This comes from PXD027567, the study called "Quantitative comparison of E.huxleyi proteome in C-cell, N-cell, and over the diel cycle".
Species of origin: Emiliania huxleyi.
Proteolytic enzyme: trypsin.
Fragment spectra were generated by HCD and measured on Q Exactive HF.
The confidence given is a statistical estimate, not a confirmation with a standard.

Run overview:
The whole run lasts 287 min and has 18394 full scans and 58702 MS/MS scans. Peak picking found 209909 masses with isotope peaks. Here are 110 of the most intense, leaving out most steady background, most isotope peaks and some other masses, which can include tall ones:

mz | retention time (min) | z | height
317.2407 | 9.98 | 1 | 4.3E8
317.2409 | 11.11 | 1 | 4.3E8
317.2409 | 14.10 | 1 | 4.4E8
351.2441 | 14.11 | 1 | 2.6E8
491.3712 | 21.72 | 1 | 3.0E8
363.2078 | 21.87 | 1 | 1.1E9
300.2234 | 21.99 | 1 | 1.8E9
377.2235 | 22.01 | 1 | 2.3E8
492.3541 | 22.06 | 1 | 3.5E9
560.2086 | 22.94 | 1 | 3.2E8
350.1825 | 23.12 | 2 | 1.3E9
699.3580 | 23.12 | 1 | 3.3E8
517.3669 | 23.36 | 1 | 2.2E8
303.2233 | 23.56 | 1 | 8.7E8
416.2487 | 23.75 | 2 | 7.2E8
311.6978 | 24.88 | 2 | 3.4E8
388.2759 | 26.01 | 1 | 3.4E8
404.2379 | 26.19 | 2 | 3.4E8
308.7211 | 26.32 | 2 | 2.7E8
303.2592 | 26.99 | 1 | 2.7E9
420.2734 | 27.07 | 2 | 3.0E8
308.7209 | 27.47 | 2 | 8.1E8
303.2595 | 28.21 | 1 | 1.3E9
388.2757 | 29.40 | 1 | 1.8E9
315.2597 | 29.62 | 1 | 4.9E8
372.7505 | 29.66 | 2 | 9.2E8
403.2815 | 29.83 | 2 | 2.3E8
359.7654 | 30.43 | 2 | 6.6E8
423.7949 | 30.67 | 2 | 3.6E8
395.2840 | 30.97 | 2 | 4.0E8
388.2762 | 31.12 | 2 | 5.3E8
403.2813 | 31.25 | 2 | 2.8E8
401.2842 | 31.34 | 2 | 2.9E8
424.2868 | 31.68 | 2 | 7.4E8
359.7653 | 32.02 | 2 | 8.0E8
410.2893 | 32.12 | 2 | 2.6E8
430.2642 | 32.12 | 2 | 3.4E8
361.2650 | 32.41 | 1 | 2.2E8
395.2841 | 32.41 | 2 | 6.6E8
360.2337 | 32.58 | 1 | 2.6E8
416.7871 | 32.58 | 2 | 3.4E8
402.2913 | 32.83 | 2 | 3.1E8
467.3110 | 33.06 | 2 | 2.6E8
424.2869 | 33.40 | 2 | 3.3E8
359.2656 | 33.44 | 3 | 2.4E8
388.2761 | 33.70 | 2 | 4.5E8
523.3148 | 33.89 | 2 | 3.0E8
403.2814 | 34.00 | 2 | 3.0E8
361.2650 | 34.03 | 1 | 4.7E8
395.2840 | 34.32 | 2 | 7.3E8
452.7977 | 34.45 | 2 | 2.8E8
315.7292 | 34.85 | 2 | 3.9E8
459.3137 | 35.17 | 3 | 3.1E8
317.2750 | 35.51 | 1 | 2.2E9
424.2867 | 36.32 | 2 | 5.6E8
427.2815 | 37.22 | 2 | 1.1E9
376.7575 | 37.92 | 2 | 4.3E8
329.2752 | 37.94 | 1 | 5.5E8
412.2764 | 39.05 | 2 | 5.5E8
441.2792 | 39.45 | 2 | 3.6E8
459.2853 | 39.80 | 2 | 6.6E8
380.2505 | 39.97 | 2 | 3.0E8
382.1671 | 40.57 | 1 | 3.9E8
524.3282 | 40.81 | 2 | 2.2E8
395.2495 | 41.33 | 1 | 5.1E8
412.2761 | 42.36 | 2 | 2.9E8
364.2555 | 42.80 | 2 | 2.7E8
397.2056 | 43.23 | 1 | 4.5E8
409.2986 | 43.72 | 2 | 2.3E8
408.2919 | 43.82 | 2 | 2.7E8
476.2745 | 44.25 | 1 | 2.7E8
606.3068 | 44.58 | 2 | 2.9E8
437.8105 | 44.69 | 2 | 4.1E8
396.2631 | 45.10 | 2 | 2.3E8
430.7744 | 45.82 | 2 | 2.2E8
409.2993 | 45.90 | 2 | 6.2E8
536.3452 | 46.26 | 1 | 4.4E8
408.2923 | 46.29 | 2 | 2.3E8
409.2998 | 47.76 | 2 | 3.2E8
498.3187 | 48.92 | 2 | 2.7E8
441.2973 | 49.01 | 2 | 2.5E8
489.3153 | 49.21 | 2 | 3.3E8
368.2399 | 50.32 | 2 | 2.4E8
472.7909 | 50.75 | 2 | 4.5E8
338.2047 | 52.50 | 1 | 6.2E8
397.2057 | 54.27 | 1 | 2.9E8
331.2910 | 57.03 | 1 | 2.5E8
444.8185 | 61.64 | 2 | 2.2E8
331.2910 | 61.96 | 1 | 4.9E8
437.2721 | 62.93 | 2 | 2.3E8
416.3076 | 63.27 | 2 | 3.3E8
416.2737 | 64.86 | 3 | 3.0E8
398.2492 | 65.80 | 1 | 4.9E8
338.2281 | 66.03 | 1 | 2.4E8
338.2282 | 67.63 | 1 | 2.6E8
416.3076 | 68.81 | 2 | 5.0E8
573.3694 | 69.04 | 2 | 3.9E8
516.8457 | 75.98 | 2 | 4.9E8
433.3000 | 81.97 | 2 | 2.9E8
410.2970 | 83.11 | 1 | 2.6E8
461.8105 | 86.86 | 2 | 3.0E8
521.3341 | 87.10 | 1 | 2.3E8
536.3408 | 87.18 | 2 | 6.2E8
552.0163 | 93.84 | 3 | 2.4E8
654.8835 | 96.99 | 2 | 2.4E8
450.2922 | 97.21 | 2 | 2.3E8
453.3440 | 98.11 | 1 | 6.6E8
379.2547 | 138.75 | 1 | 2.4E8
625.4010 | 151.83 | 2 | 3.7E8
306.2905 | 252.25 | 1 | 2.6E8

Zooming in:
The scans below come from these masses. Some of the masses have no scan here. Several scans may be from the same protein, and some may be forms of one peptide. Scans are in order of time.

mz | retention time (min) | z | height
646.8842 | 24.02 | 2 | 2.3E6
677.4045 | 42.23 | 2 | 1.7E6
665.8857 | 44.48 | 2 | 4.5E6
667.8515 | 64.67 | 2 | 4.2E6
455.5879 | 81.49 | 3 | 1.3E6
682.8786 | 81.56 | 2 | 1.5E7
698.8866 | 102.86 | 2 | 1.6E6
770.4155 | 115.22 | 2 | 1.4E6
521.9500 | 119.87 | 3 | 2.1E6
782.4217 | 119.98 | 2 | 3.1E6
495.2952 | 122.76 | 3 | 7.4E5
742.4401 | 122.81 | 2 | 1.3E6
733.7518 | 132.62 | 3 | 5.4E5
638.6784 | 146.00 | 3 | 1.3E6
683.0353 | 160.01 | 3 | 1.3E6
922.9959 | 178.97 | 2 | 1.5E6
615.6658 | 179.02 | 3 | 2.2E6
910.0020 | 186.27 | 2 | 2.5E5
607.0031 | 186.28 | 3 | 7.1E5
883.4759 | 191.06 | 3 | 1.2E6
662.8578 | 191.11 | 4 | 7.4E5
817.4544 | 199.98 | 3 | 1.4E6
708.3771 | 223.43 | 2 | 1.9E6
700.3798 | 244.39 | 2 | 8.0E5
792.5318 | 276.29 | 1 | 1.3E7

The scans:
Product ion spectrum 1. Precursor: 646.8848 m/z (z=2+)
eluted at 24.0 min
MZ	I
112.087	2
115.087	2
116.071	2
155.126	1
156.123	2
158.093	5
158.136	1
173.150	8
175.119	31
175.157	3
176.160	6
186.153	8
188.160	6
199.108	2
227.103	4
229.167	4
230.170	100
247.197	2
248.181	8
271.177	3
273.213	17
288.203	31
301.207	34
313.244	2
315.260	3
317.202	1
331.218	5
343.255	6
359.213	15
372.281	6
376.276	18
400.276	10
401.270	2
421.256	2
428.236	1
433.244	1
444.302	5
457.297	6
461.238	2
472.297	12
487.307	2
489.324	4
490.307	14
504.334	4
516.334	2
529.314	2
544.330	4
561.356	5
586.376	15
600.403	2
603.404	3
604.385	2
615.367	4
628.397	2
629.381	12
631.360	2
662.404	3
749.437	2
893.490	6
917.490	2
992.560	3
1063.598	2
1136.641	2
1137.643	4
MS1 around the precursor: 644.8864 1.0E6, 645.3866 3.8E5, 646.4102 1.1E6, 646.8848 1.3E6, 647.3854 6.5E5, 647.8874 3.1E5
Rank 1: [+229.1629]-AVGSSTGQK[+229.1629]
Chance of being right: 99%
Next best: none
Protein: PBP domain-containing protein (EHUX00137_LOCUS40609, A0A7S3X0H1)
Peak identities:
| m/z | ion |
|---|---|
| 376.276 | y1 +K[+229.1629] |
| 504.334 | y2 +Q |
| 561.356 | y3 +G |
| 662.404 | y4 +T |
| 749.437 | y5 +S |
| 893.490 | y7 +GS |
| 992.560 | y8 +V |
| 301.207 | b1 +[+229.1629]-A |
| 400.276 | b2 +V |
| 457.297 | b3 +G |
| 544.330 | b4 +S |
| 631.360 | b5 +S |
| 917.490 | b8 +TGQ |
| 487.307 | y2-NH3 |
| 273.213 | a1 |
| 372.281 | a2 |
| 516.334 | a4 |
| 230.170 | tag ion |

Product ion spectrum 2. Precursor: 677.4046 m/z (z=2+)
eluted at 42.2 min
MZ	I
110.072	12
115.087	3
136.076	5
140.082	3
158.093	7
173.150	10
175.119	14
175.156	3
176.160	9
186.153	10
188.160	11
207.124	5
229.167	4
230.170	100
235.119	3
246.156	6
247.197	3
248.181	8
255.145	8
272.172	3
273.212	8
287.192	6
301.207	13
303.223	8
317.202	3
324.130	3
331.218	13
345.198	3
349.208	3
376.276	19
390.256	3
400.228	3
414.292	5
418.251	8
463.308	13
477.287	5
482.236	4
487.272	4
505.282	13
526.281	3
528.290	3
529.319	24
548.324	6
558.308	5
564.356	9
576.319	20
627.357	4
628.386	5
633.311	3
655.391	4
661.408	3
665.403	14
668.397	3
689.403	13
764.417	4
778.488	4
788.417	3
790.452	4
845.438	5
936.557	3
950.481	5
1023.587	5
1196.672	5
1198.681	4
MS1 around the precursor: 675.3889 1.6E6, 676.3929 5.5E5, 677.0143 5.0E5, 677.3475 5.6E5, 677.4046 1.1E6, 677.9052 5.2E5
Rank 1: [+229.1629]-TSSALTTSK[+229.1629]
Chance of being right: 99%
Next best: none
Protein: Uncharacterized protein (EMIHUDRAFT_456063, R1FAL0)
Peak identities:
| m/z | ion |
|---|---|
| 376.276 | y1 +K[+229.1629] |
| 463.308 | y2 +S |
| 564.356 | y3 +T |
| 665.403 | y4 +T |
| 778.488 | y5 +L |
| 936.557 | y7 +SA |
| 1023.587 | y8 +S |
| 331.218 | b1 +[+229.1629]-T |
| 418.251 | b2 +S |
| 505.282 | b3 +S |
| 576.319 | b4 +A |
| 689.403 | b5 +L |
| 790.452 | b6 +T |
| 487.272 | b3-H2O |
| 558.308 | b4-H2O |
| 303.223 | a1 |
| 390.256 | a2 |
| 477.287 | a3 |
| 548.324 | a4 |
| 661.408 | a5 |
| 668.397 | parent-H2O 2+ |
| 230.170 | tag ion |

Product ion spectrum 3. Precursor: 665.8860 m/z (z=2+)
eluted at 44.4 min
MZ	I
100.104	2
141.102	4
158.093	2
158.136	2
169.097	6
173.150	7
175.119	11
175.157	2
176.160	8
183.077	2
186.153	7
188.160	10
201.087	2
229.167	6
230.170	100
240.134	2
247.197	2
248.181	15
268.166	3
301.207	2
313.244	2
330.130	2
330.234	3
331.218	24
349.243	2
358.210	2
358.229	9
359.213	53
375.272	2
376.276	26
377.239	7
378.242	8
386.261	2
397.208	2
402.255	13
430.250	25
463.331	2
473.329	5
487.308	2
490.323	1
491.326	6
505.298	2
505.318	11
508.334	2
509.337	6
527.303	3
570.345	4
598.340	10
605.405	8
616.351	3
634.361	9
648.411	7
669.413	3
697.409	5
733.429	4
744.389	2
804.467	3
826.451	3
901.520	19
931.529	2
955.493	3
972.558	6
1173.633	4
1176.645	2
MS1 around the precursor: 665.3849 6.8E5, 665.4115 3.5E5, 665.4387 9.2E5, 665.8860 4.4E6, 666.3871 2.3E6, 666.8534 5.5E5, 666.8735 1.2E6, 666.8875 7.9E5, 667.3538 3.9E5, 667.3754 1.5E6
Rank 1: [+229.1629]-EAPAVEEK[+229.1629]
Chance of being right: 99%
Next best: none
Protein: Uncharacterized protein (EMIHUDRAFT_448135, R1DV07)
Peak identities:
| m/z | ion |
|---|---|
| 376.276 | y1 +K[+229.1629] |
| 505.318 | y2 +E |
| 634.361 | y3 +E |
| 733.429 | y4 +V |
| 804.467 | y5 +A |
| 901.520 | y6 +P |
| 972.558 | y7 +A |
| 359.213 | b1 +[+229.1629]-E |
| 430.250 | b2 +A |
| 527.303 | b3 +P |
| 598.340 | b4 +A |
| 697.409 | b5 +V |
| 826.451 | b6 +E |
| 955.493 | b7 +E |
| 487.308 | y2-H2O |
| 616.351 | y3-H2O |
| 358.210 | y4-H2O 2+ |
| 331.218 | a1 |
| 402.255 | a2 |
| 570.345 | a4 |
| 669.413 | a5 |
| 141.102 | internal-AP-CO |
| 169.097 | internal-AP |
| 240.134 | internal-APA |
| 268.166 | internal-PAV |
| 397.208 | internal-PAVE |
| 230.170 | tag ion |

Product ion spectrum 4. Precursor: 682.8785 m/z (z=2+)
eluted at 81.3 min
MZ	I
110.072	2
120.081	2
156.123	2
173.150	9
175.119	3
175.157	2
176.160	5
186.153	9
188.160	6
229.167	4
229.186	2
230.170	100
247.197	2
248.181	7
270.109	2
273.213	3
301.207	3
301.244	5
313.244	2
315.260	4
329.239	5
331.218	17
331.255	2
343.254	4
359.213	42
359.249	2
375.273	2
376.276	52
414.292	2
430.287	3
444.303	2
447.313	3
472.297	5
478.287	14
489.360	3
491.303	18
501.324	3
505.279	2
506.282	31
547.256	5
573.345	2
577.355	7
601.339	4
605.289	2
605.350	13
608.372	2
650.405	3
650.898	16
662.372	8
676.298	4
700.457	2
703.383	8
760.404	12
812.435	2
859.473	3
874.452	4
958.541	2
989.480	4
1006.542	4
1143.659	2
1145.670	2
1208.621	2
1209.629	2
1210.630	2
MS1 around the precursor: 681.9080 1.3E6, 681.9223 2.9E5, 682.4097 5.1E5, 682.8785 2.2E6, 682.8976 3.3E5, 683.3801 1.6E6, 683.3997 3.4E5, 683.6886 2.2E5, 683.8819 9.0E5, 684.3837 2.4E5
Rank 1: [+229.1629]-EFVGPDDK[+229.1629]
Chance of being right: 99%
Next best: none
Protein: PBP domain-containing protein (EHUX00137_LOCUS40609, A0A7S3X0H1)
Peak identities:
| m/z | ion |
|---|---|
| 376.276 | y1 +K[+229.1629] |
| 491.303 | y2 +D |
| 703.383 | y4 +PD |
| 760.404 | y5 +G |
| 859.473 | y6 +V |
| 1006.542 | y7 +F |
| 359.213 | b1 +[+229.1629]-E |
| 506.282 | b2 +F |
| 605.350 | b3 +V |
| 662.372 | b4 +G |
| 874.452 | b6 +PD |
| 989.480 | b7 +D |
| 359.249 | y1-NH3 |
| 331.218 | a1 |
| 478.287 | a2 |
| 577.355 | a3 |
| 270.109 | internal-GPD |
| 120.081 | Imm-F |
| 230.170 | tag ion |

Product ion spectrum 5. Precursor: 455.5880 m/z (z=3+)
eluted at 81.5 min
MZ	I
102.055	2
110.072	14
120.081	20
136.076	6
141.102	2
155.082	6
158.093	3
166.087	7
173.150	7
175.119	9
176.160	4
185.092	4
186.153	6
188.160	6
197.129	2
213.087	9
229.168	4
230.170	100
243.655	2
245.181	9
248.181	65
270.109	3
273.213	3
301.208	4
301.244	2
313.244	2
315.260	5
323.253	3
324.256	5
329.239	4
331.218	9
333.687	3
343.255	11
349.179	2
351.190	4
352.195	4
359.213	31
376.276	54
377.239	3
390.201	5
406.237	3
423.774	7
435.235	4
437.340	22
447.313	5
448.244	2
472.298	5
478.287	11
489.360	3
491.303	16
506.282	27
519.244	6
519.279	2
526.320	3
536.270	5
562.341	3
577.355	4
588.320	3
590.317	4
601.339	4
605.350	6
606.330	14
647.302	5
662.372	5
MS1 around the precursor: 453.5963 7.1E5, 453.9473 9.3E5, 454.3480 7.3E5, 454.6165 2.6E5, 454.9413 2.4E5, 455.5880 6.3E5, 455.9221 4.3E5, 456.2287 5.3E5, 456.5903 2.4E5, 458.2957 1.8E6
The same neutral mass as scan 4, in a different charge state and at about the same time. Shared peaks include that scan's b1, b2, b3, b4, y1 and y2.
Rank 1: [+229.1629]-EFVGPDDK[+229.1629]
Chance of being right: 99%
Next best: none
Protein: PBP domain-containing protein (EHUX00137_LOCUS40609, A0A7S3X0H1)
Peak identities:
| m/z | ion |
|---|---|
| 376.276 | y1 +K[+229.1629] |
| 491.303 | y2 +D |
| 606.330 | y3 +D |
| 352.195 | y4 2+ +P |
| 359.213 | b1 +[+229.1629]-E |
| 506.282 | b2 +F |
| 605.350 | b3 +V |
| 662.372 | b4 +G |
| 588.320 | y3-H2O |
| 331.218 | a1 |
| 478.287 | a2 |
| 577.355 | a3 |
| 270.109 | internal-GPD |
| 102.055 | Imm-E |
| 120.081 | Imm-F |
| 230.170 | tag ion |

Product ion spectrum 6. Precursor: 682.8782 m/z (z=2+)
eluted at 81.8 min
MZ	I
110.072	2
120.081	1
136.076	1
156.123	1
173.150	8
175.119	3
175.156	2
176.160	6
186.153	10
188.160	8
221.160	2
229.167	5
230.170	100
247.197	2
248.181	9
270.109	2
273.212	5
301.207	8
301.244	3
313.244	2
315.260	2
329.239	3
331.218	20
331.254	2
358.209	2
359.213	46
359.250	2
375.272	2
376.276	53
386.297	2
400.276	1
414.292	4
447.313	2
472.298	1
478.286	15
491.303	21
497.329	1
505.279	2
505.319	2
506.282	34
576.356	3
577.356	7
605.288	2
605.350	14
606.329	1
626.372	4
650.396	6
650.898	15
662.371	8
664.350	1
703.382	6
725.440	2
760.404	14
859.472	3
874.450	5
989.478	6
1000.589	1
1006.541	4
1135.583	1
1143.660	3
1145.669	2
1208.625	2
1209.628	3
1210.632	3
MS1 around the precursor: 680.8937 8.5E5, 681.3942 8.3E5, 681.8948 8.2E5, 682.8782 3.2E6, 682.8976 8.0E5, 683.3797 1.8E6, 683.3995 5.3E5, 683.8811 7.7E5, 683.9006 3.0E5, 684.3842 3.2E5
Same neutral mass as scan 5, in a different charge state and at about the same time. Recurring here: scan 5's b1, b2, b3, b4, y1, y2 and y3.
Rank 1: [+229.1629]-EFVGPDDK[+229.1629]
Chance of being right: 99%
Next best: none
Protein: PBP domain-containing protein (EHUX00137_LOCUS40609, A0A7S3X0H1)
Peak identities:
| m/z | ion |
|---|---|
| 376.276 | y1 +K[+229.1629] |
| 491.303 | y2 +D |
| 606.329 | y3 +D |
| 703.382 | y4 +P |
| 760.404 | y5 +G |
| 859.472 | y6 +V |
| 1006.541 | y7 +F |
| 359.213 | b1 +[+229.1629]-E |
| 506.282 | b2 +F |
| 605.350 | b3 +V |
| 662.371 | b4 +G |
| 874.450 | b6 +PD |
| 989.478 | b7 +D |
| 359.250 | y1-NH3 |
| 331.218 | a1 |
| 478.286 | a2 |
| 577.356 | a3 |
| 270.109 | internal-GPD |
| 120.081 | Imm-F |
| 230.170 | tag ion |

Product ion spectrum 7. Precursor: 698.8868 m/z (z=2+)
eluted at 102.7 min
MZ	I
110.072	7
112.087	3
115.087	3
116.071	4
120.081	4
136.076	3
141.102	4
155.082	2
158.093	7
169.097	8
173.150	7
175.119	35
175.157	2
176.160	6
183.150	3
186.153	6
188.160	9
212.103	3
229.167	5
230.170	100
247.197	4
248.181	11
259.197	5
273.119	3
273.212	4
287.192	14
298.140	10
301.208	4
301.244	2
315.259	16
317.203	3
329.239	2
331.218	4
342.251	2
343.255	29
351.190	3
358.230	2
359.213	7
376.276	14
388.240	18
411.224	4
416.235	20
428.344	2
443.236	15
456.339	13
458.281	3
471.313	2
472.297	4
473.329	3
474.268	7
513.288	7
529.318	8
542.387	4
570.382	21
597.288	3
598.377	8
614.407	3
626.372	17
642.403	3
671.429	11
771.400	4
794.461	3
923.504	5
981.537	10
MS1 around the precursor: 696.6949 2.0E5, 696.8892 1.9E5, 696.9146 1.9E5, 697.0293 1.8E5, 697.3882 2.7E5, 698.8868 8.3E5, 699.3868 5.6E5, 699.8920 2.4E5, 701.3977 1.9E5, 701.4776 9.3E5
Rank 1: [+229.1629]-GEPLPAELADR
Chance of being right: 90%
Next best: none
Protein: Rab-GAP TBC domain-containing protein (EHUX00137_LOCUS17339, A0A7S3SCB4)
Peak identities:
| m/z | ion |
|---|---|
| 175.119 | y1 +R |
| 474.268 | y4 +LAD |
| 771.400 | y7 +PAE |
| 981.537 | y9 +PL |
| 287.192 | b1 +[+229.1629]-G |
| 416.235 | b2 +E |
| 513.288 | b3 +P |
| 626.372 | b4 +L |
| 794.461 | b6 +PA |
| 923.504 | b7 +E |
| 158.093 | y1-NH3 |
| 273.119 | y2-NH3 |
| 259.197 | a1 |
| 388.240 | a2 |
| 598.377 | a4 |
| 298.140 | internal-PAE |
| 411.224 | internal-LPAE |
| 597.288 | internal-PAELAD |
| 112.087 | Imm-R-NH3 |
| 230.170 | tag ion |

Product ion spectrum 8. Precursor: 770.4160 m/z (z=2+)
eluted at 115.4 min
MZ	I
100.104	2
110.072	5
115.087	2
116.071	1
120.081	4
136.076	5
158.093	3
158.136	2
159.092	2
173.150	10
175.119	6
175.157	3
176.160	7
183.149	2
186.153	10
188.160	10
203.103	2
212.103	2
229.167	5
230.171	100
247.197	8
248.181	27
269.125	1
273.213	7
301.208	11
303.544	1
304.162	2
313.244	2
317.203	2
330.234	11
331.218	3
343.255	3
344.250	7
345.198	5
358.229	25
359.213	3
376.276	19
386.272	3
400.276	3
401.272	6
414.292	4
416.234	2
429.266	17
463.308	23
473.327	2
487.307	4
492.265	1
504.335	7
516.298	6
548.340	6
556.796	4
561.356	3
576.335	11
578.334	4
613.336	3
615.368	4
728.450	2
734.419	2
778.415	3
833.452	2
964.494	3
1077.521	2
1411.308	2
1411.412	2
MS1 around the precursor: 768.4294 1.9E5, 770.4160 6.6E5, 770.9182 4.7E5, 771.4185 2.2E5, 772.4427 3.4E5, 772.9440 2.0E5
Rank 1: [+229.1629]-QAFWAEDSK[+229.1629]
Chance of being right: 99%
Next best: none
Protein: Dipeptidylpeptidase IV N-terminal domain-containing protein (EMIHUDRAFT_124218, R1DZJ3)
Peak identities:
| m/z | ion |
|---|---|
| 376.276 | y1 +K[+229.1629] |
| 463.308 | y2 +S |
| 578.334 | y3 +D |
| 778.415 | y5 +AE |
| 964.494 | y6 +W |
| 358.229 | b1 +[+229.1629]-Q |
| 429.266 | b2 +A |
| 576.335 | b3 +F |
| 833.452 | b5 +WA |
| 1077.521 | b7 +ED |
| 330.234 | a1 |
| 401.272 | a2 |
| 548.340 | a3 |
| 120.081 | Imm-F |
| 159.092 | Imm-W |
| 230.171 | tag ion |

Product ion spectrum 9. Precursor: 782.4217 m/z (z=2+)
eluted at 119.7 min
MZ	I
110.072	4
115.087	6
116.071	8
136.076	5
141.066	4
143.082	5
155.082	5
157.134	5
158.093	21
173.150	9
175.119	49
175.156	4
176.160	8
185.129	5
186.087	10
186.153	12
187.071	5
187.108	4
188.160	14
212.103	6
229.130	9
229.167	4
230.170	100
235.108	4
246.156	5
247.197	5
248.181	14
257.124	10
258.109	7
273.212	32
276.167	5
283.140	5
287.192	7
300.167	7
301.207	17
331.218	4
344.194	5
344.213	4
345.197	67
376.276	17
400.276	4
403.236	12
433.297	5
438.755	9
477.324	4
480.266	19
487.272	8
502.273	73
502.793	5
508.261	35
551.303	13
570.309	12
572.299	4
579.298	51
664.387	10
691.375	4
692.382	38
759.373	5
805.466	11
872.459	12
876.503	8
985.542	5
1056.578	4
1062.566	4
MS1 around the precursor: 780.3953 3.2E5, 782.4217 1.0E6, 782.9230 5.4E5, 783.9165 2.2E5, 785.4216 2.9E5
Rank 1: [+229.1629]-DYAIIAADANAAR
Chance of being right: 99%
Next best: none
Protein: Proteasome subunit beta (EMIHUDRAFT_361941, R1FWA3)
Peak identities:
| m/z | ion |
|---|---|
| 175.119 | y1 +R |
| 246.156 | y2 +A |
| 502.273 | y5 +ANA |
| 759.373 | y8 +AAD |
| 872.459 | y9 +I |
| 985.542 | y10 +I |
| 1056.578 | y11 +A |
| 345.197 | b1 +[+229.1629]-D |
| 508.261 | b2 +Y |
| 579.298 | b3 +A |
| 692.382 | b4 +I |
| 805.466 | b5 +I |
| 876.503 | b6 +A |
| 1062.566 | b8 +AD |
| 158.093 | y1-NH3 |
| 229.130 | y2-NH3 |
| 300.167 | y3-NH3 |
| 480.266 | a2 |
| 551.303 | a3 |
| 664.387 | a4 |
| 115.087 | internal-AA-CO |
| 143.082 | internal-AA |
| 157.134 | internal-AI-CO |
| 185.129 | internal-AI |
| 186.087 | internal-AN |
| 187.071 | internal-AD |
| 235.108 | internal-YA |
| 257.124 | internal-ANA |
| 258.109 | internal-AAD |
| 136.076 | Imm-Y |
| 230.170 | tag ion |

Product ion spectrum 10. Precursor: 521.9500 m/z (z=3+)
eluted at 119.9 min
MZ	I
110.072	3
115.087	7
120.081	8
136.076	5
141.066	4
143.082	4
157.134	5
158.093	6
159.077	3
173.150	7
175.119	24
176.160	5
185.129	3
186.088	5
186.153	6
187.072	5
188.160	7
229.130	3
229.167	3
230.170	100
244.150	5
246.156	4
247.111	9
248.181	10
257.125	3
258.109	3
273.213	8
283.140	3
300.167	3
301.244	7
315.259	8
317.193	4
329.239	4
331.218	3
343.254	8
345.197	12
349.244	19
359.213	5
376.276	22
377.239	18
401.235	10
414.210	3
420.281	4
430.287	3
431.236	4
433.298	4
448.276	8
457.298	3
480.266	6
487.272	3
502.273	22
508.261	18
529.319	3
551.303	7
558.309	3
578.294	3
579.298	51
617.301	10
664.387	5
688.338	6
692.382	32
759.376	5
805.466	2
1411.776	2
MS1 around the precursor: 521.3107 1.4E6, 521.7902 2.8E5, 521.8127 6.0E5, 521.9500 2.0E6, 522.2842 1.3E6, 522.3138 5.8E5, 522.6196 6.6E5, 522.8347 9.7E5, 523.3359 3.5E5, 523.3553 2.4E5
The same neutral mass as scan 9, at another charge and at about the same time. Shared peaks include scan 9's b2, b3, b4, b5, y1, y2, y5 and y8.
Rank 1: [+229.1629]-DYAIIAADANAAR
Chance of being right: 99%
Next best: none
Protein: Proteasome subunit beta (EMIHUDRAFT_361941, R1FWA3)
Peak identities:
| m/z | ion |
|---|---|
| 175.119 | y1 +R |
| 246.156 | y2 +A |
| 317.193 | y3 +A |
| 431.236 | y4 +N |
| 502.273 | y5 +A |
| 617.301 | y6 +D |
| 688.338 | y7 +A |
| 759.376 | y8 +A |
| 345.197 | b1 +[+229.1629]-D |
| 508.261 | b2 +Y |
| 579.298 | b3 +A |
| 692.382 | b4 +I |
| 805.466 | b5 +I |
| 158.093 | y1-NH3 |
| 229.130 | y2-NH3 |
| 300.167 | y3-NH3 |
| 414.210 | y4-NH3 |
| 480.266 | a2 |
| 551.303 | a3 |
| 664.387 | a4 |
| 257.125 | internal-ANA |
| 258.109 | internal-AAD |
| 136.076 | Imm-Y |
| 230.170 | tag ion |

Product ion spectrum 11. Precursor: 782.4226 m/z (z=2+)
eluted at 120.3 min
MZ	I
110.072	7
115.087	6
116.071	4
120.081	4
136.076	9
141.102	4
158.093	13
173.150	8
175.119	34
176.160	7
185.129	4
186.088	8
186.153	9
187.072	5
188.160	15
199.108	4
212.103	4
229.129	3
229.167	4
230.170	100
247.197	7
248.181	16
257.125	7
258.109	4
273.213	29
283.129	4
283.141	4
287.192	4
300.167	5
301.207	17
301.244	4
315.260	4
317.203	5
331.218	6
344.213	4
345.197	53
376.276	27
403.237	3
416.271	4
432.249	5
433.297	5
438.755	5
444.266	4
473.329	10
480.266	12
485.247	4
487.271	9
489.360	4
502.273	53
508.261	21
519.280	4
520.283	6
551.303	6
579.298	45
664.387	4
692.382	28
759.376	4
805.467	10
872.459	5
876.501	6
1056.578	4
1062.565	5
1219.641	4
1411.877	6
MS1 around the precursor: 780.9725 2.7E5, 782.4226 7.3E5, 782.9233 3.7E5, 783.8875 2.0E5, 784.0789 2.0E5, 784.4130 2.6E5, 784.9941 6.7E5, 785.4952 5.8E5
The same precursor as scan 9. The peaks in common include that scan's b5, b6, b8, y1, y5, y8, y9 and y11.
Rank 1: [+229.1629]-DYAIIAADANAAR
Chance of being right: 99%
Next best: none
Protein: Proteasome subunit beta (EMIHUDRAFT_361941, R1FWA3)
Peak identities:
| m/z | ion |
|---|---|
| 175.119 | y1 +R |
| 502.273 | y5 |
| 759.376 | y8 +AAD |
| 872.459 | y9 +I |
| 1056.578 | y11 +AI |
| 1219.641 | y12 +Y |
| 345.197 | b1 +[+229.1629]-D |
| 508.261 | b2 +Y |
| 579.298 | b3 +A |
| 692.382 | b4 +I |
| 805.467 | b5 +I |
| 876.501 | b6 +A |
| 1062.565 | b8 +AD |
| 158.093 | y1-NH3 |
| 229.129 | y2-NH3 |
| 300.167 | y3-NH3 |
| 485.247 | y5-NH3 |
| 520.283 | y11-NH3 2+ |
| 317.203 | a1 |
| 480.266 | a2 |
| 551.303 | a3 |
| 664.387 | a4 |
| 185.129 | internal-AI |
| 186.088 | internal-AN |
| 187.072 | internal-AD |
| 257.125 | internal-ANA |
| 258.109 | internal-AAD |
| 136.076 | Imm-Y |
| 230.170 | tag ion |

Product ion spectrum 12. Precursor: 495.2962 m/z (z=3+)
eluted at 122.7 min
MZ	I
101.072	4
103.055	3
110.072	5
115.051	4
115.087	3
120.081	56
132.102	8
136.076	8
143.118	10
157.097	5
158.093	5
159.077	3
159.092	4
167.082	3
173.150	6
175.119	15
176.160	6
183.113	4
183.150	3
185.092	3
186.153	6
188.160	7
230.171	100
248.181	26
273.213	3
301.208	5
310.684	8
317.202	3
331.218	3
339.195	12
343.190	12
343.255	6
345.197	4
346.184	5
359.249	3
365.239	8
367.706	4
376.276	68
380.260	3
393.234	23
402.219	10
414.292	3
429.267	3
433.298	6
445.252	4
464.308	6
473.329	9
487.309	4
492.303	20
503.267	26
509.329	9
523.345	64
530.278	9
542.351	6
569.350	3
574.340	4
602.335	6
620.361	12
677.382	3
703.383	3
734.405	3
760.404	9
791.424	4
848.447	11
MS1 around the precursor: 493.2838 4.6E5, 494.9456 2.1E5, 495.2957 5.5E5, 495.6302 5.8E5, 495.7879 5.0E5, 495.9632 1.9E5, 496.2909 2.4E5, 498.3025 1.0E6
Rank 1: [+229.1629]-YVQGGGGIFK[+229.1629]
Chance of being right: 99%
Next best: none
Protein: EF-hand domain-containing protein (EMIHUDRAFT_232689, R1D5A0)
Peak identities:
| m/z | ion |
|---|---|
| 376.276 | y1 +K[+229.1629] |
| 523.345 | y2 +F |
| 393.234 | b1 +[+229.1629]-Y |
| 492.303 | b2 +V |
| 620.361 | b3 +Q |
| 677.382 | b4 +G |
| 734.405 | b5 +G |
| 791.424 | b6 +G |
| 848.447 | b7 +G |
| 359.249 | y1-NH3 |
| 365.239 | a1 |
| 464.308 | a2 |
| 115.051 | internal-GG |
| 101.072 | Imm-Q |
| 120.081 | Imm-F |
| 136.076 | Imm-Y |
| 230.171 | tag ion |

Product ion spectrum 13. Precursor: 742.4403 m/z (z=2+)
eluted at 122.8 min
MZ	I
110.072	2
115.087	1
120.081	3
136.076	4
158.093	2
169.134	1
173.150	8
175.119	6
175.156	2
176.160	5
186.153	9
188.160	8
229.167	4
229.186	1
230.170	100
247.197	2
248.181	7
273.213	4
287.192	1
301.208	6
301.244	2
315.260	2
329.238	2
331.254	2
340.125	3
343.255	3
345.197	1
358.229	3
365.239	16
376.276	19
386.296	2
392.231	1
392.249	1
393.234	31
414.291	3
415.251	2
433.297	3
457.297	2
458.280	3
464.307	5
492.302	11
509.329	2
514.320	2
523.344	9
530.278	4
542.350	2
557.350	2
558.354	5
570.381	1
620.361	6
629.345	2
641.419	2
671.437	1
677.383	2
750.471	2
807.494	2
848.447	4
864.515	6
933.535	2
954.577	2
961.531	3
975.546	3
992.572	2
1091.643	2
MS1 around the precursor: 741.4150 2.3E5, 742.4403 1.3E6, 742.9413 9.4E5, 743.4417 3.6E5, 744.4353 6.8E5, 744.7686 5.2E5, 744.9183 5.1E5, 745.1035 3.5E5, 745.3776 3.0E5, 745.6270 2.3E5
Same neutral mass as scan 12, in a different charge state and at about the same time. The peaks in common include scan 12's b1, b2, b3, b4, b7, y1 and y2.
Rank 1: [+229.1629]-YVQGGGGIFK[+229.1629]
Chance of being right: 99%
Next best: none
Protein: EF-hand domain-containing protein (EMIHUDRAFT_232689, R1D5A0)
Peak identities:
| m/z | ion |
|---|---|
| 376.276 | y1 +K[+229.1629] |
| 523.344 | y2 +F |
| 750.471 | y5 +GGI |
| 807.494 | y6 +G |
| 864.515 | y7 +G |
| 992.572 | y8 +Q |
| 1091.643 | y9 +V |
| 393.234 | b1 +[+229.1629]-Y |
| 492.302 | b2 +V |
| 620.361 | b3 +Q |
| 677.383 | b4 +G |
| 848.447 | b7 +GGG |
| 961.531 | b8 +I |
| 975.546 | y8-NH3 |
| 365.239 | a1 |
| 464.307 | a2 |
| 933.535 | a8 |
| 120.081 | Imm-F |
| 136.076 | Imm-Y |
| 230.170 | tag ion |
Probable second peptide in the scan: [+229.1629]-AGGDVPSIIVGGGR, charge 2, m/z 742.43; its peaks: y1 175.119, b2 358.229, b3 415.251, b4 530.278, b5 629.345, y10 954.577

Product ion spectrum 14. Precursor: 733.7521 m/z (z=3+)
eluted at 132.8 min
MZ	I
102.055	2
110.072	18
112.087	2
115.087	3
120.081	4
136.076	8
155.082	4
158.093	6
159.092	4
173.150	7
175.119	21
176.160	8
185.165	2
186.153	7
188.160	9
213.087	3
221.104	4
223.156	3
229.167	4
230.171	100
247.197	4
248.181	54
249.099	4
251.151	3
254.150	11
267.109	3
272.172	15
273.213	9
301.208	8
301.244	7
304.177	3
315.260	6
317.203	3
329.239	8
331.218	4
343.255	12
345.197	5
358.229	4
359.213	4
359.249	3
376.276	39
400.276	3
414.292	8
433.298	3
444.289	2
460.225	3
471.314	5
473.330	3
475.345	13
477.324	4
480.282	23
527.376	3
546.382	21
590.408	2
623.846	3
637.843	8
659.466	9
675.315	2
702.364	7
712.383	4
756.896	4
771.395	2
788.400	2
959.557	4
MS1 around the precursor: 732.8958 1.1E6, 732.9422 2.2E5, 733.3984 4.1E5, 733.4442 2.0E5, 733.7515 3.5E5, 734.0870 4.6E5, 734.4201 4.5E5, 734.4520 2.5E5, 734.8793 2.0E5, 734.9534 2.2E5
Rank 1: unidentified

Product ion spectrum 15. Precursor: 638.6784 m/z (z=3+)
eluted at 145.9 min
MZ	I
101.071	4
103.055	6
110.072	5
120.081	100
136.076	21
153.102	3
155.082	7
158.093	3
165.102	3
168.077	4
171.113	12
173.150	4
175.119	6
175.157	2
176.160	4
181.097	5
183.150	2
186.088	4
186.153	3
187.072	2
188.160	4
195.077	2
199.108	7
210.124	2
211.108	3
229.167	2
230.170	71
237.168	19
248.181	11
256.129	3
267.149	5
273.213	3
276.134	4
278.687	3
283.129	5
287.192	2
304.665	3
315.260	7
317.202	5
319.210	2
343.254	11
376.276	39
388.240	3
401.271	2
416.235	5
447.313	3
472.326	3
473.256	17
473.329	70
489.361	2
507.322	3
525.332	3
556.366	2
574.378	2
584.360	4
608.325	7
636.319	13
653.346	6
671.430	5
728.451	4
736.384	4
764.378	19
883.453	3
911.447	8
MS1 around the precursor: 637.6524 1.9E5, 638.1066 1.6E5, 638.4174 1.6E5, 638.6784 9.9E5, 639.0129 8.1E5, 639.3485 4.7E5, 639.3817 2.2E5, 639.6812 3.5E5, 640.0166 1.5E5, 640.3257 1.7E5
Rank 1: [+229.1629]-GEGYQFFQGPTPK[+229.1629]
Chance of being right: 99%
Next best: none
Protein: Uncharacterized protein (EMIHUDRAFT_250646, R1B544)
Peak identities:
| m/z | ion |
|---|---|
| 376.276 | y1 +K[+229.1629] |
| 473.329 | y2 +P |
| 237.168 | y2 2+ |
| 574.378 | y3 +T |
| 671.430 | y4 +P |
| 728.451 | y5 +G |
| 287.192 | b1 +[+229.1629]-G |
| 416.235 | b2 +E |
| 473.256 | b3 +G |
| 636.319 | b4 +Y |
| 764.378 | b5 +Q |
| 911.447 | b6 +F |
| 556.366 | y3-H2O |
| 278.687 | y3-H2O 2+ |
| 388.240 | a2 |
| 608.325 | a4 |
| 736.384 | a5 |
| 883.453 | a6 |
| 155.082 | internal-GP |
| 158.093 | internal-QG-CO |
| 171.113 | internal-PT-CO |
| 181.097 | internal-PT-H2O |
| 186.088 | internal-QG |
| 187.072 | internal-EG |
| 199.108 | internal-PT |
| 256.129 | internal-GPT |
| 276.134 | internal-QF |
| 101.071 | Imm-Q |
| 120.081 | Imm-F |
| 136.076 | Imm-Y |
| 230.170 | tag ion |

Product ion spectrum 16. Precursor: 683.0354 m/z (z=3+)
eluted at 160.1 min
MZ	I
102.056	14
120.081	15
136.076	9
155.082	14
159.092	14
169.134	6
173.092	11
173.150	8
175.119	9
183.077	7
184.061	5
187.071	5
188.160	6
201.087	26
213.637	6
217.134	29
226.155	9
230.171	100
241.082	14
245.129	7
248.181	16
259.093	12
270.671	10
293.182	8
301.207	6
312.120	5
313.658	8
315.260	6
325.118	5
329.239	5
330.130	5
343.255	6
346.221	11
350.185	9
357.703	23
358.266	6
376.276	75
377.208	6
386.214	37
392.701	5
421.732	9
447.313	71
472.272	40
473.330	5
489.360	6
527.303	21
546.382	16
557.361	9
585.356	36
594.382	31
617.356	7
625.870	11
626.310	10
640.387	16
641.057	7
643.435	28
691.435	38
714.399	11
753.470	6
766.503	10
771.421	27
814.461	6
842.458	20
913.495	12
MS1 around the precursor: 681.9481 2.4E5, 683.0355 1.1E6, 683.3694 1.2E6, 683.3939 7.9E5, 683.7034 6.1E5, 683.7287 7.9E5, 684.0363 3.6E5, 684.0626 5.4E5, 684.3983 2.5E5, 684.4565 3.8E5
Rank 1: [+229.1629]-AGNIEGAAEEANPFAK[+229.1629]
Chance of being right: 99%
Next best: none
Protein: EF-hand domain-containing protein (EMIHUDRAFT_232689, R1D5A0)
Peak identities:
| m/z | ion |
|---|---|
| 376.276 | y1 +K[+229.1629] |
| 447.313 | y2 +A |
| 594.382 | y3 +F |
| 691.435 | y4 +P |
| 346.221 | y4 2+ |
| 301.207 | b1 +[+229.1629]-A |
| 472.272 | b3 +GN |
| 585.356 | b4 +I |
| 714.399 | b5 +E |
| 771.421 | b6 +G |
| 842.458 | b7 +A |
| 913.495 | b8 +A |
| 358.266 | y1-H2O |
| 557.361 | a4 |
| 814.461 | a7 |
| 312.120 | internal-AEE-H2O |
| 330.130 | internal-AEE |
| 102.056 | Imm-E |
| 120.081 | Imm-F |
| 230.171 | tag ion |

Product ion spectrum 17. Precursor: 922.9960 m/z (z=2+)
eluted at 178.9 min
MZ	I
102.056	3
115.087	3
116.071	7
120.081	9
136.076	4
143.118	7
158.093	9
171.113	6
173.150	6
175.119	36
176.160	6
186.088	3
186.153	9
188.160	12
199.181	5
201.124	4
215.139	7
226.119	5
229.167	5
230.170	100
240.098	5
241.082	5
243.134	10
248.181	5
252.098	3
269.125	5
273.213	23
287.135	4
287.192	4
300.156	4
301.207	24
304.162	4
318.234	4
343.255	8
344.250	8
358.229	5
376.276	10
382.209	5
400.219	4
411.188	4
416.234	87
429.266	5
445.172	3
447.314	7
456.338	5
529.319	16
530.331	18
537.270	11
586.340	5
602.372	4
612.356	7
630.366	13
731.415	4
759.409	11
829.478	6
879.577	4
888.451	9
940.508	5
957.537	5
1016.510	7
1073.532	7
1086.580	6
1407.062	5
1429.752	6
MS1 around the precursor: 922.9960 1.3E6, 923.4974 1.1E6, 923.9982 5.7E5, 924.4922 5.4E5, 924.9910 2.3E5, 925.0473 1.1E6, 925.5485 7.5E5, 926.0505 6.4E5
Rank 1: [+229.1629]-ADLTEEQGLELLER
Chance of being right: 99%
Next best: none
Protein: Proteasome subunit beta (EMIHUDRAFT_361941, R1FWA3)
Peak identities:
| m/z | ion |
|---|---|
| 175.119 | y1 +R |
| 304.162 | y2 +E |
| 530.331 | y4 +LL |
| 829.478 | y7 +GLE |
| 957.537 | y8 +Q |
| 1086.580 | y9 +E |
| 1429.752 | y12 +LTE |
| 301.207 | b1 +[+229.1629]-A |
| 416.234 | b2 +D |
| 529.319 | b3 +L |
| 630.366 | b4 +T |
| 759.409 | b5 +E |
| 888.451 | b6 +E |
| 1016.510 | b7 +Q |
| 1073.532 | b8 +G |
| 158.093 | y1-NH3 |
| 287.135 | y2-NH3 |
| 400.219 | y3-NH3 |
| 940.508 | y8-NH3 |
| 612.356 | b4-H2O |
| 273.213 | a1 |
| 602.372 | a4 |
| 731.415 | a5 |
| 143.118 | internal-GL-CO |
| 171.113 | internal-GL |
| 186.088 | internal-QG |
| 215.139 | internal-LT |
| 243.134 | internal-LE |
| 300.156 | internal-GLE |
| 102.056 | Imm-E |
| 230.170 | tag ion |

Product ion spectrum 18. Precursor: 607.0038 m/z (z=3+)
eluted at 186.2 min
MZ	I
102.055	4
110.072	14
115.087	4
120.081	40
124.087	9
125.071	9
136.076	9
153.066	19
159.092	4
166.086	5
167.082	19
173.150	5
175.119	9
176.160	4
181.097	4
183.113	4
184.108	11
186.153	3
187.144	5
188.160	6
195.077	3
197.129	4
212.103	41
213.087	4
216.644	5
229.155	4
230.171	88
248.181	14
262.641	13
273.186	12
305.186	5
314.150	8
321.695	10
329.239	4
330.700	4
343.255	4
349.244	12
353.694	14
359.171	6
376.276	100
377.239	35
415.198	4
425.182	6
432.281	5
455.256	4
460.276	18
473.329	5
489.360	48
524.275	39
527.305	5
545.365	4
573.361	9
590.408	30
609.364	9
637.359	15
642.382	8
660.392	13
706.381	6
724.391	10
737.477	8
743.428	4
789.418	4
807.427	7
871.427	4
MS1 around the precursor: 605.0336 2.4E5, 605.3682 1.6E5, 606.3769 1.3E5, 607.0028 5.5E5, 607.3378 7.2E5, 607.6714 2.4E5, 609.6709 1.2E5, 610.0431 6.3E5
Rank 1: [+229.1629]-FM[+15.9949]ISM[+15.9949]PNFTIK[+229.1629]
Chance of being right: 99%
Next best: none
Protein: Proteasome subunit beta (EMIHUDRAFT_361941, R1FWA3)
Peak identities:
| m/z | ion |
|---|---|
| 376.276 | y1 +K[+229.1629] |
| 489.360 | y2 +I |
| 590.408 | y3 +T |
| 737.477 | y4 +F |
| 377.239 | b1 +[+229.1629]-F |
| 524.275 | b2 +M[+15.9949] |
| 637.359 | b3 +I |
| 724.391 | b4 +S |
| 871.427 | b5 +M[+15.9949] |
| 460.276 | b2-CH4SO |
| 573.361 | b3-CH4SO |
| 660.392 | b4-CH4SO |
| 706.381 | b4-H2O |
| 807.427 | b5-CH4SO |
| 349.244 | a1 |
| 609.364 | a3 |
| 184.108 | internal-PN-CO |
| 212.103 | internal-PN |
| 359.171 | internal-PNF |
| 120.081 | Imm-F |
| 230.171 | tag ion |

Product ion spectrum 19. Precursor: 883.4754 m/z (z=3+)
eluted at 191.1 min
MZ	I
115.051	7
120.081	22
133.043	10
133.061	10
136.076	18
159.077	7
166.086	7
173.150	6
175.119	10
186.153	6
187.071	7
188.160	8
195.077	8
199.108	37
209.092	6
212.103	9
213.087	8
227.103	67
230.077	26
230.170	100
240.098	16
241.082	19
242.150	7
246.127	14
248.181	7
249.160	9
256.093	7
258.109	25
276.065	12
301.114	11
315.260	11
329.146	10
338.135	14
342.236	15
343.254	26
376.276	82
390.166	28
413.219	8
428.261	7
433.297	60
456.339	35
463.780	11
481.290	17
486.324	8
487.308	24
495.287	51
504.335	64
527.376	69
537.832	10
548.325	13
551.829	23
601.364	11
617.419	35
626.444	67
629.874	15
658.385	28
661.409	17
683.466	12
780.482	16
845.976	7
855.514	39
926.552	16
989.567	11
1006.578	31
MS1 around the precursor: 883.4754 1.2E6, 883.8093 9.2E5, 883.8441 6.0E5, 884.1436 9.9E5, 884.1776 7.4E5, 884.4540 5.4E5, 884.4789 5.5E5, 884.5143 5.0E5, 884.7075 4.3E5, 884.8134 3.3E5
Rank 1: [+229.1629]-LLAVGGDAADC[+57.0215]IQEPEYIQK[+229.1629]
Chance of being right: 99%
Next best: none
Protein: Proteasome subunit beta (EMIHUDRAFT_361941, R1FWA3)
Peak identities:
| m/z | ion |
|---|---|
| 376.276 | y1 +K[+229.1629] |
| 504.335 | y2 +Q |
| 617.419 | y3 +I |
| 780.482 | y4 +Y |
| 1006.578 | y6 +PE |
| 343.254 | b1 +[+229.1629]-L |
| 456.339 | b2 +L |
| 527.376 | b3 +A |
| 626.444 | b4 +V |
| 683.466 | b5 +G |
| 855.514 | b7 +GD |
| 926.552 | b8 +A |
| 486.324 | y2-H2O |
| 487.308 | y2-NH3 |
| 315.260 | a1 |
| 115.051 | internal-GG |
| 159.077 | internal-DA-CO |
| 187.071 | internal-DA |
| 199.108 | internal-EP-CO |
| 209.092 | internal-EP-H2O |
| 227.103 | internal-EP |
| 230.077 | internal-GGD |
| 240.098 | internal-QE-H2O |
| 242.150 | internal-IQ |
| 258.109 | internal-QE |
| 276.065 | internal-DC[+57.0215] |
| 301.114 | internal-GGDA |
| 329.146 | internal-VGGD |
| 390.166 | internal-PEY |
| 133.043 | Imm-C(cam) |
| 136.076 | Imm-Y |
| 230.170 | tag ion |

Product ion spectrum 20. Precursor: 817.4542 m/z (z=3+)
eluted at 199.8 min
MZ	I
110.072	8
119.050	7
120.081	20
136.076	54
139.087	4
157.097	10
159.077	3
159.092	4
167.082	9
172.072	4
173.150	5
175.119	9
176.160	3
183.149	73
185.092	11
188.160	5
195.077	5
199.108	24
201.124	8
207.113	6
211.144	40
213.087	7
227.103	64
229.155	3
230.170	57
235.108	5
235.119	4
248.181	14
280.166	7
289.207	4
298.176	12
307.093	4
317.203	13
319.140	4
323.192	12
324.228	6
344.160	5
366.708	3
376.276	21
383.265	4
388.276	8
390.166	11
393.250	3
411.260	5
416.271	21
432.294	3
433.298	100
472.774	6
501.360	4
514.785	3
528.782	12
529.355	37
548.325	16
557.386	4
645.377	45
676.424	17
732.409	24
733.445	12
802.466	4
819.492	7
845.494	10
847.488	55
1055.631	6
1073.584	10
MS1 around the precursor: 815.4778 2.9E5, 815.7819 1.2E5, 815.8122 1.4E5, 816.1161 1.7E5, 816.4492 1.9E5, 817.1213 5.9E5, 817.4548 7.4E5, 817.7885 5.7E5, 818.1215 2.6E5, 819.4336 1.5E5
Rank 1: [+229.1629]-SVLFGNPEYASPIISPDGK[+229.1629] as its M+1 isotope
Chance of being right: 99%
Next best: none
Protein: Dipeptidylpeptidase IV N-terminal domain-containing protein (EMIHUDRAFT_124218, R1DZJ3)
Peak identities:
| m/z | ion |
|---|---|
| 376.276 | y1 +K[+229.1629] |
| 433.298 | y2 +G |
| 548.325 | y3 +D |
| 645.377 | y4 +P |
| 323.192 | y4 2+ |
| 732.409 | y5 +S |
| 366.708 | y5 2+ |
| 845.494 | y6 +I |
| 1055.631 | y8 +PI |
| 317.203 | b1 +[+229.1629]-S |
| 416.271 | b2 +V |
| 529.355 | b3 +L |
| 676.424 | b4 +F |
| 733.445 | b5 +G |
| 847.488 | b6 +N |
| 1073.584 | b8 +PE |
| 289.207 | a1 |
| 388.276 | a2 |
| 501.360 | a3 |
| 819.492 | a6 |
| 157.097 | internal-SP-CO |
| 159.077 | internal-AS |
| 167.082 | internal-SP-H2O |
| 172.072 | internal-GN |
| 183.149 | internal-PI-CO |
| 185.092 | internal-SP |
| 199.108 | internal-PE-CO |
| 201.124 | internal-IS |
| 207.113 | internal-YA-CO |
| 211.144 | internal-PI |
| 213.087 | internal-PD |
| 227.103 | internal-PE |
| 235.108 | internal-YA |
| 280.166 | internal-SPI-H2O |
| 298.176 | internal-SPI |
| 319.140 | internal-FGN |
| 324.228 | internal-PII |
| 390.166 | internal-PEY |
| 411.260 | internal-SPII |
| 120.081 | Imm-F |
| 136.076 | Imm-Y |
| 230.170 | tag ion |

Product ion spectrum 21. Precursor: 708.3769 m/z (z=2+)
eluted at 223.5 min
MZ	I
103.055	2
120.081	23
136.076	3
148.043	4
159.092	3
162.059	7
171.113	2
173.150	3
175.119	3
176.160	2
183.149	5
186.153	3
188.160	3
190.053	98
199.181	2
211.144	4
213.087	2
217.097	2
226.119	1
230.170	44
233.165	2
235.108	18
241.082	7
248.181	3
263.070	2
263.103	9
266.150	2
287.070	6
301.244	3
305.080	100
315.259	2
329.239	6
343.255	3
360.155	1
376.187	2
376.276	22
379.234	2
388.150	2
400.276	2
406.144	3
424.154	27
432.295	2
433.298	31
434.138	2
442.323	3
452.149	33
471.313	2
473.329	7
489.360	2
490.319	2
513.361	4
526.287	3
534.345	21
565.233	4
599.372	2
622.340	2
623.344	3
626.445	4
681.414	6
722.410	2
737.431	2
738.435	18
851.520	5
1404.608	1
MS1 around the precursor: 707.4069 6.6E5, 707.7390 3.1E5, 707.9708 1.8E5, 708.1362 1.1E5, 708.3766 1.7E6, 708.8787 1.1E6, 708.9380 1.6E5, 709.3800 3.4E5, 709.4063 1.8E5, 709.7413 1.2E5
Rank 1: [+42.0106]-M[+15.9949]DFLIGFTGK[+229.1629]
Chance of being right: 99%
Next best: none
Protein: Proteasome subunit beta (EMIHUDRAFT_361941, R1FWA3)
Peak identities:
| m/z | ion |
|---|---|
| 376.276 | y1 +K[+229.1629] |
| 433.298 | y2 +G |
| 534.345 | y3 +T |
| 681.414 | y4 +F |
| 738.435 | y5 +G |
| 851.520 | y6 +I |
| 190.053 | b1 +[+42.0106]-M[+15.9949] |
| 305.080 | b2 +D |
| 452.149 | b3 +F |
| 565.233 | b4 +L |
| 241.082 | b2-CH4SO |
| 287.070 | b2-H2O |
| 388.150 | b3-CH4SO |
| 434.138 | b3-H2O |
| 162.059 | a1 |
| 424.154 | a3 |
| 171.113 | internal-IG |
| 235.108 | internal-DF-CO |
| 263.103 | internal-DF |
| 376.187 | internal-DFL |
| 120.081 | Imm-F |
| 230.170 | tag ion |

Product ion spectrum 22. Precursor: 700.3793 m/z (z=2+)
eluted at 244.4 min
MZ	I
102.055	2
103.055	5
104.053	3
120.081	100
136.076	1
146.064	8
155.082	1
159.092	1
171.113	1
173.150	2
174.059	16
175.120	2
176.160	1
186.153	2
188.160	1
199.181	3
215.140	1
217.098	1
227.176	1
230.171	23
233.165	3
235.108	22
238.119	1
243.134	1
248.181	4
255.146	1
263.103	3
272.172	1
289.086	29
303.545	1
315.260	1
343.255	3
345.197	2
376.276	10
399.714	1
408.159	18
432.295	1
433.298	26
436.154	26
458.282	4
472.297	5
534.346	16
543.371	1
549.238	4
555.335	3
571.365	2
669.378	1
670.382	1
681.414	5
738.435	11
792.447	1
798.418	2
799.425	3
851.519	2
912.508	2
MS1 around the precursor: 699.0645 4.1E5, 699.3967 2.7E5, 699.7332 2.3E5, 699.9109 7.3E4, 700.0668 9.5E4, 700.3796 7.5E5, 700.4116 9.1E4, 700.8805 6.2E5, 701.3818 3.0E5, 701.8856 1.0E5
Relative to scan 21, this peptide measures about 16.00 Da lighter. Recurring here: scan 21's y1, y2, y3, y4, y5 and y6. Moved by the same mass: that scan's b1 to 174.059, b2 to 289.086, b3 to 436.154, b4 to 549.238.
Rank 1: [+42.0106]-MDFLIGFTGK[+229.1629]
Chance of being right: 99%
Next best: none
Protein: Proteasome subunit beta (EMIHUDRAFT_361941, R1FWA3)
Peak identities:
| m/z | ion |
|---|---|
| 376.276 | y1 +K[+229.1629] |
| 433.298 | y2 +G |
| 534.346 | y3 +T |
| 681.414 | y4 +F |
| 738.435 | y5 +G |
| 851.519 | y6 +I |
| 174.059 | b1 +[+42.0106]-M |
| 289.086 | b2 +D |
| 436.154 | b3 +F |
| 549.238 | b4 +L |
| 146.064 | a1 |
| 408.159 | a3 |
| 171.113 | internal-IG |
| 199.181 | internal-LI-CO |
| 227.176 | internal-LI |
| 235.108 | internal-DF-CO |
| 263.103 | internal-DF |
| 104.053 | Imm-M |
| 120.081 | Imm-F |
| 230.171 | tag ion |

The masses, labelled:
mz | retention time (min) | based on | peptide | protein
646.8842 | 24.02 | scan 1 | [+229.1629]-AVGSSTGQK[+229.1629] | PBP domain-containing protein (A0A7S3X0H1)
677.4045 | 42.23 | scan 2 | [+229.1629]-TSSALTTSK[+229.1629] | Uncharacterized protein (R1FAL0)
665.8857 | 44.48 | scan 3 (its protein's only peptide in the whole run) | [+229.1629]-EAPAVEEK[+229.1629] | Uncharacterized protein (R1DV07) (rests on one peptide)
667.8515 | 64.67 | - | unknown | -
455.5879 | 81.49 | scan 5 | [+229.1629]-EFVGPDDK[+229.1629] | PBP domain-containing protein (A0A7S3X0H1)
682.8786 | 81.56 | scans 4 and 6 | [+229.1629]-EFVGPDDK[+229.1629] | PBP domain-containing protein (A0A7S3X0H1)
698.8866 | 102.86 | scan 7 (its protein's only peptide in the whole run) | [+229.1629]-GEPLPAELADR | Rab-GAP TBC domain-containing protein (A0A7S3SCB4) (rests on one peptide)
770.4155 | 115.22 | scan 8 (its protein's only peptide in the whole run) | [+229.1629]-QAFWAEDSK[+229.1629] | Dipeptidylpeptidase IV N-terminal domain-containing protein (R1DZJ3) (rests on one peptide)
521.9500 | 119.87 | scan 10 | [+229.1629]-DYAIIAADANAAR | Proteasome subunit beta (R1FWA3)
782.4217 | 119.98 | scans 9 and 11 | [+229.1629]-DYAIIAADANAAR | Proteasome subunit beta (R1FWA3)
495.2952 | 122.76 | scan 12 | [+229.1629]-YVQGGGGIFK[+229.1629] | EF-hand domain-containing protein (R1D5A0)
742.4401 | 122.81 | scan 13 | [+229.1629]-YVQGGGGIFK[+229.1629] | EF-hand domain-containing protein (R1D5A0)
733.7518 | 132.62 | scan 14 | unknown | -
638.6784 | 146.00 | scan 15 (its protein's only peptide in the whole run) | [+229.1629]-GEGYQFFQGPTPK[+229.1629] | Uncharacterized protein (R1B544) (rests on one peptide)
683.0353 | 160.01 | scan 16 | [+229.1629]-AGNIEGAAEEANPFAK[+229.1629] | EF-hand domain-containing protein (R1D5A0)
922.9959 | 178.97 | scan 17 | [+229.1629]-ADLTEEQGLELLER | Proteasome subunit beta (R1FWA3)
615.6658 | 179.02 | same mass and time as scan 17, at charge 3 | [+229.1629]-ADLTEEQGLELLER | Proteasome subunit beta (R1FWA3)
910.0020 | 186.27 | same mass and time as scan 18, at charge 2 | [+229.1629]-FM[+15.9949]ISM[+15.9949]PNFTIK[+229.1629] | Proteasome subunit beta (R1FWA3)
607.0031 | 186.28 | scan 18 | [+229.1629]-FM[+15.9949]ISM[+15.9949]PNFTIK[+229.1629] | Proteasome subunit beta (R1FWA3)
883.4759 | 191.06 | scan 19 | [+229.1629]-LLAVGGDAADC[+57.0215]IQEPEYIQK[+229.1629] | Proteasome subunit beta (R1FWA3)
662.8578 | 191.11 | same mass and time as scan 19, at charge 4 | [+229.1629]-LLAVGGDAADC[+57.0215]IQEPEYIQK[+229.1629] | Proteasome subunit beta (R1FWA3)
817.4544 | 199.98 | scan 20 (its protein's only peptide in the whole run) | [+229.1629]-SVLFGNPEYASPIISPDGK[+229.1629] as its M+1 isotope | Dipeptidylpeptidase IV N-terminal domain-containing protein (R1DZJ3) (rests on one peptide)
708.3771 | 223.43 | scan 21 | [+42.0106]-M[+15.9949]DFLIGFTGK[+229.1629] | Proteasome subunit beta (R1FWA3)
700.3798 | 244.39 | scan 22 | [+42.0106]-MDFLIGFTGK[+229.1629] | Proteasome subunit beta (R1FWA3)
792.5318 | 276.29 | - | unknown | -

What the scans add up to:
- Scans 1, 4, 5 and 6: 2 peptides of PBP domain-containing protein (EHUX00137_LOCUS40609, A0A7S3X0H1). These scans cover residues 34-50 of its 502 residues.
- Scans 8 and 20: 2 peptides of Dipeptidylpeptidase IV N-terminal domain-containing protein (EMIHUDRAFT_124218, R1DZJ3). These scans cover residues 201-219 and 256-264 of its 306 residues.
- Scans 9, 10, 11, 17, 18, 19, 21 and 22: 5 peptides of Proteasome subunit beta (EMIHUDRAFT_361941, R1FWA3). These scans cover residues 1-23, 43-62, 148-161 and 170-180 of its 194 residues.
- Scans 12, 13 and 16: 2 peptides of EF-hand domain-containing protein (EMIHUDRAFT_232689, R1D5A0). These scans cover residues 127-136 and 464-479 of its 486 residues.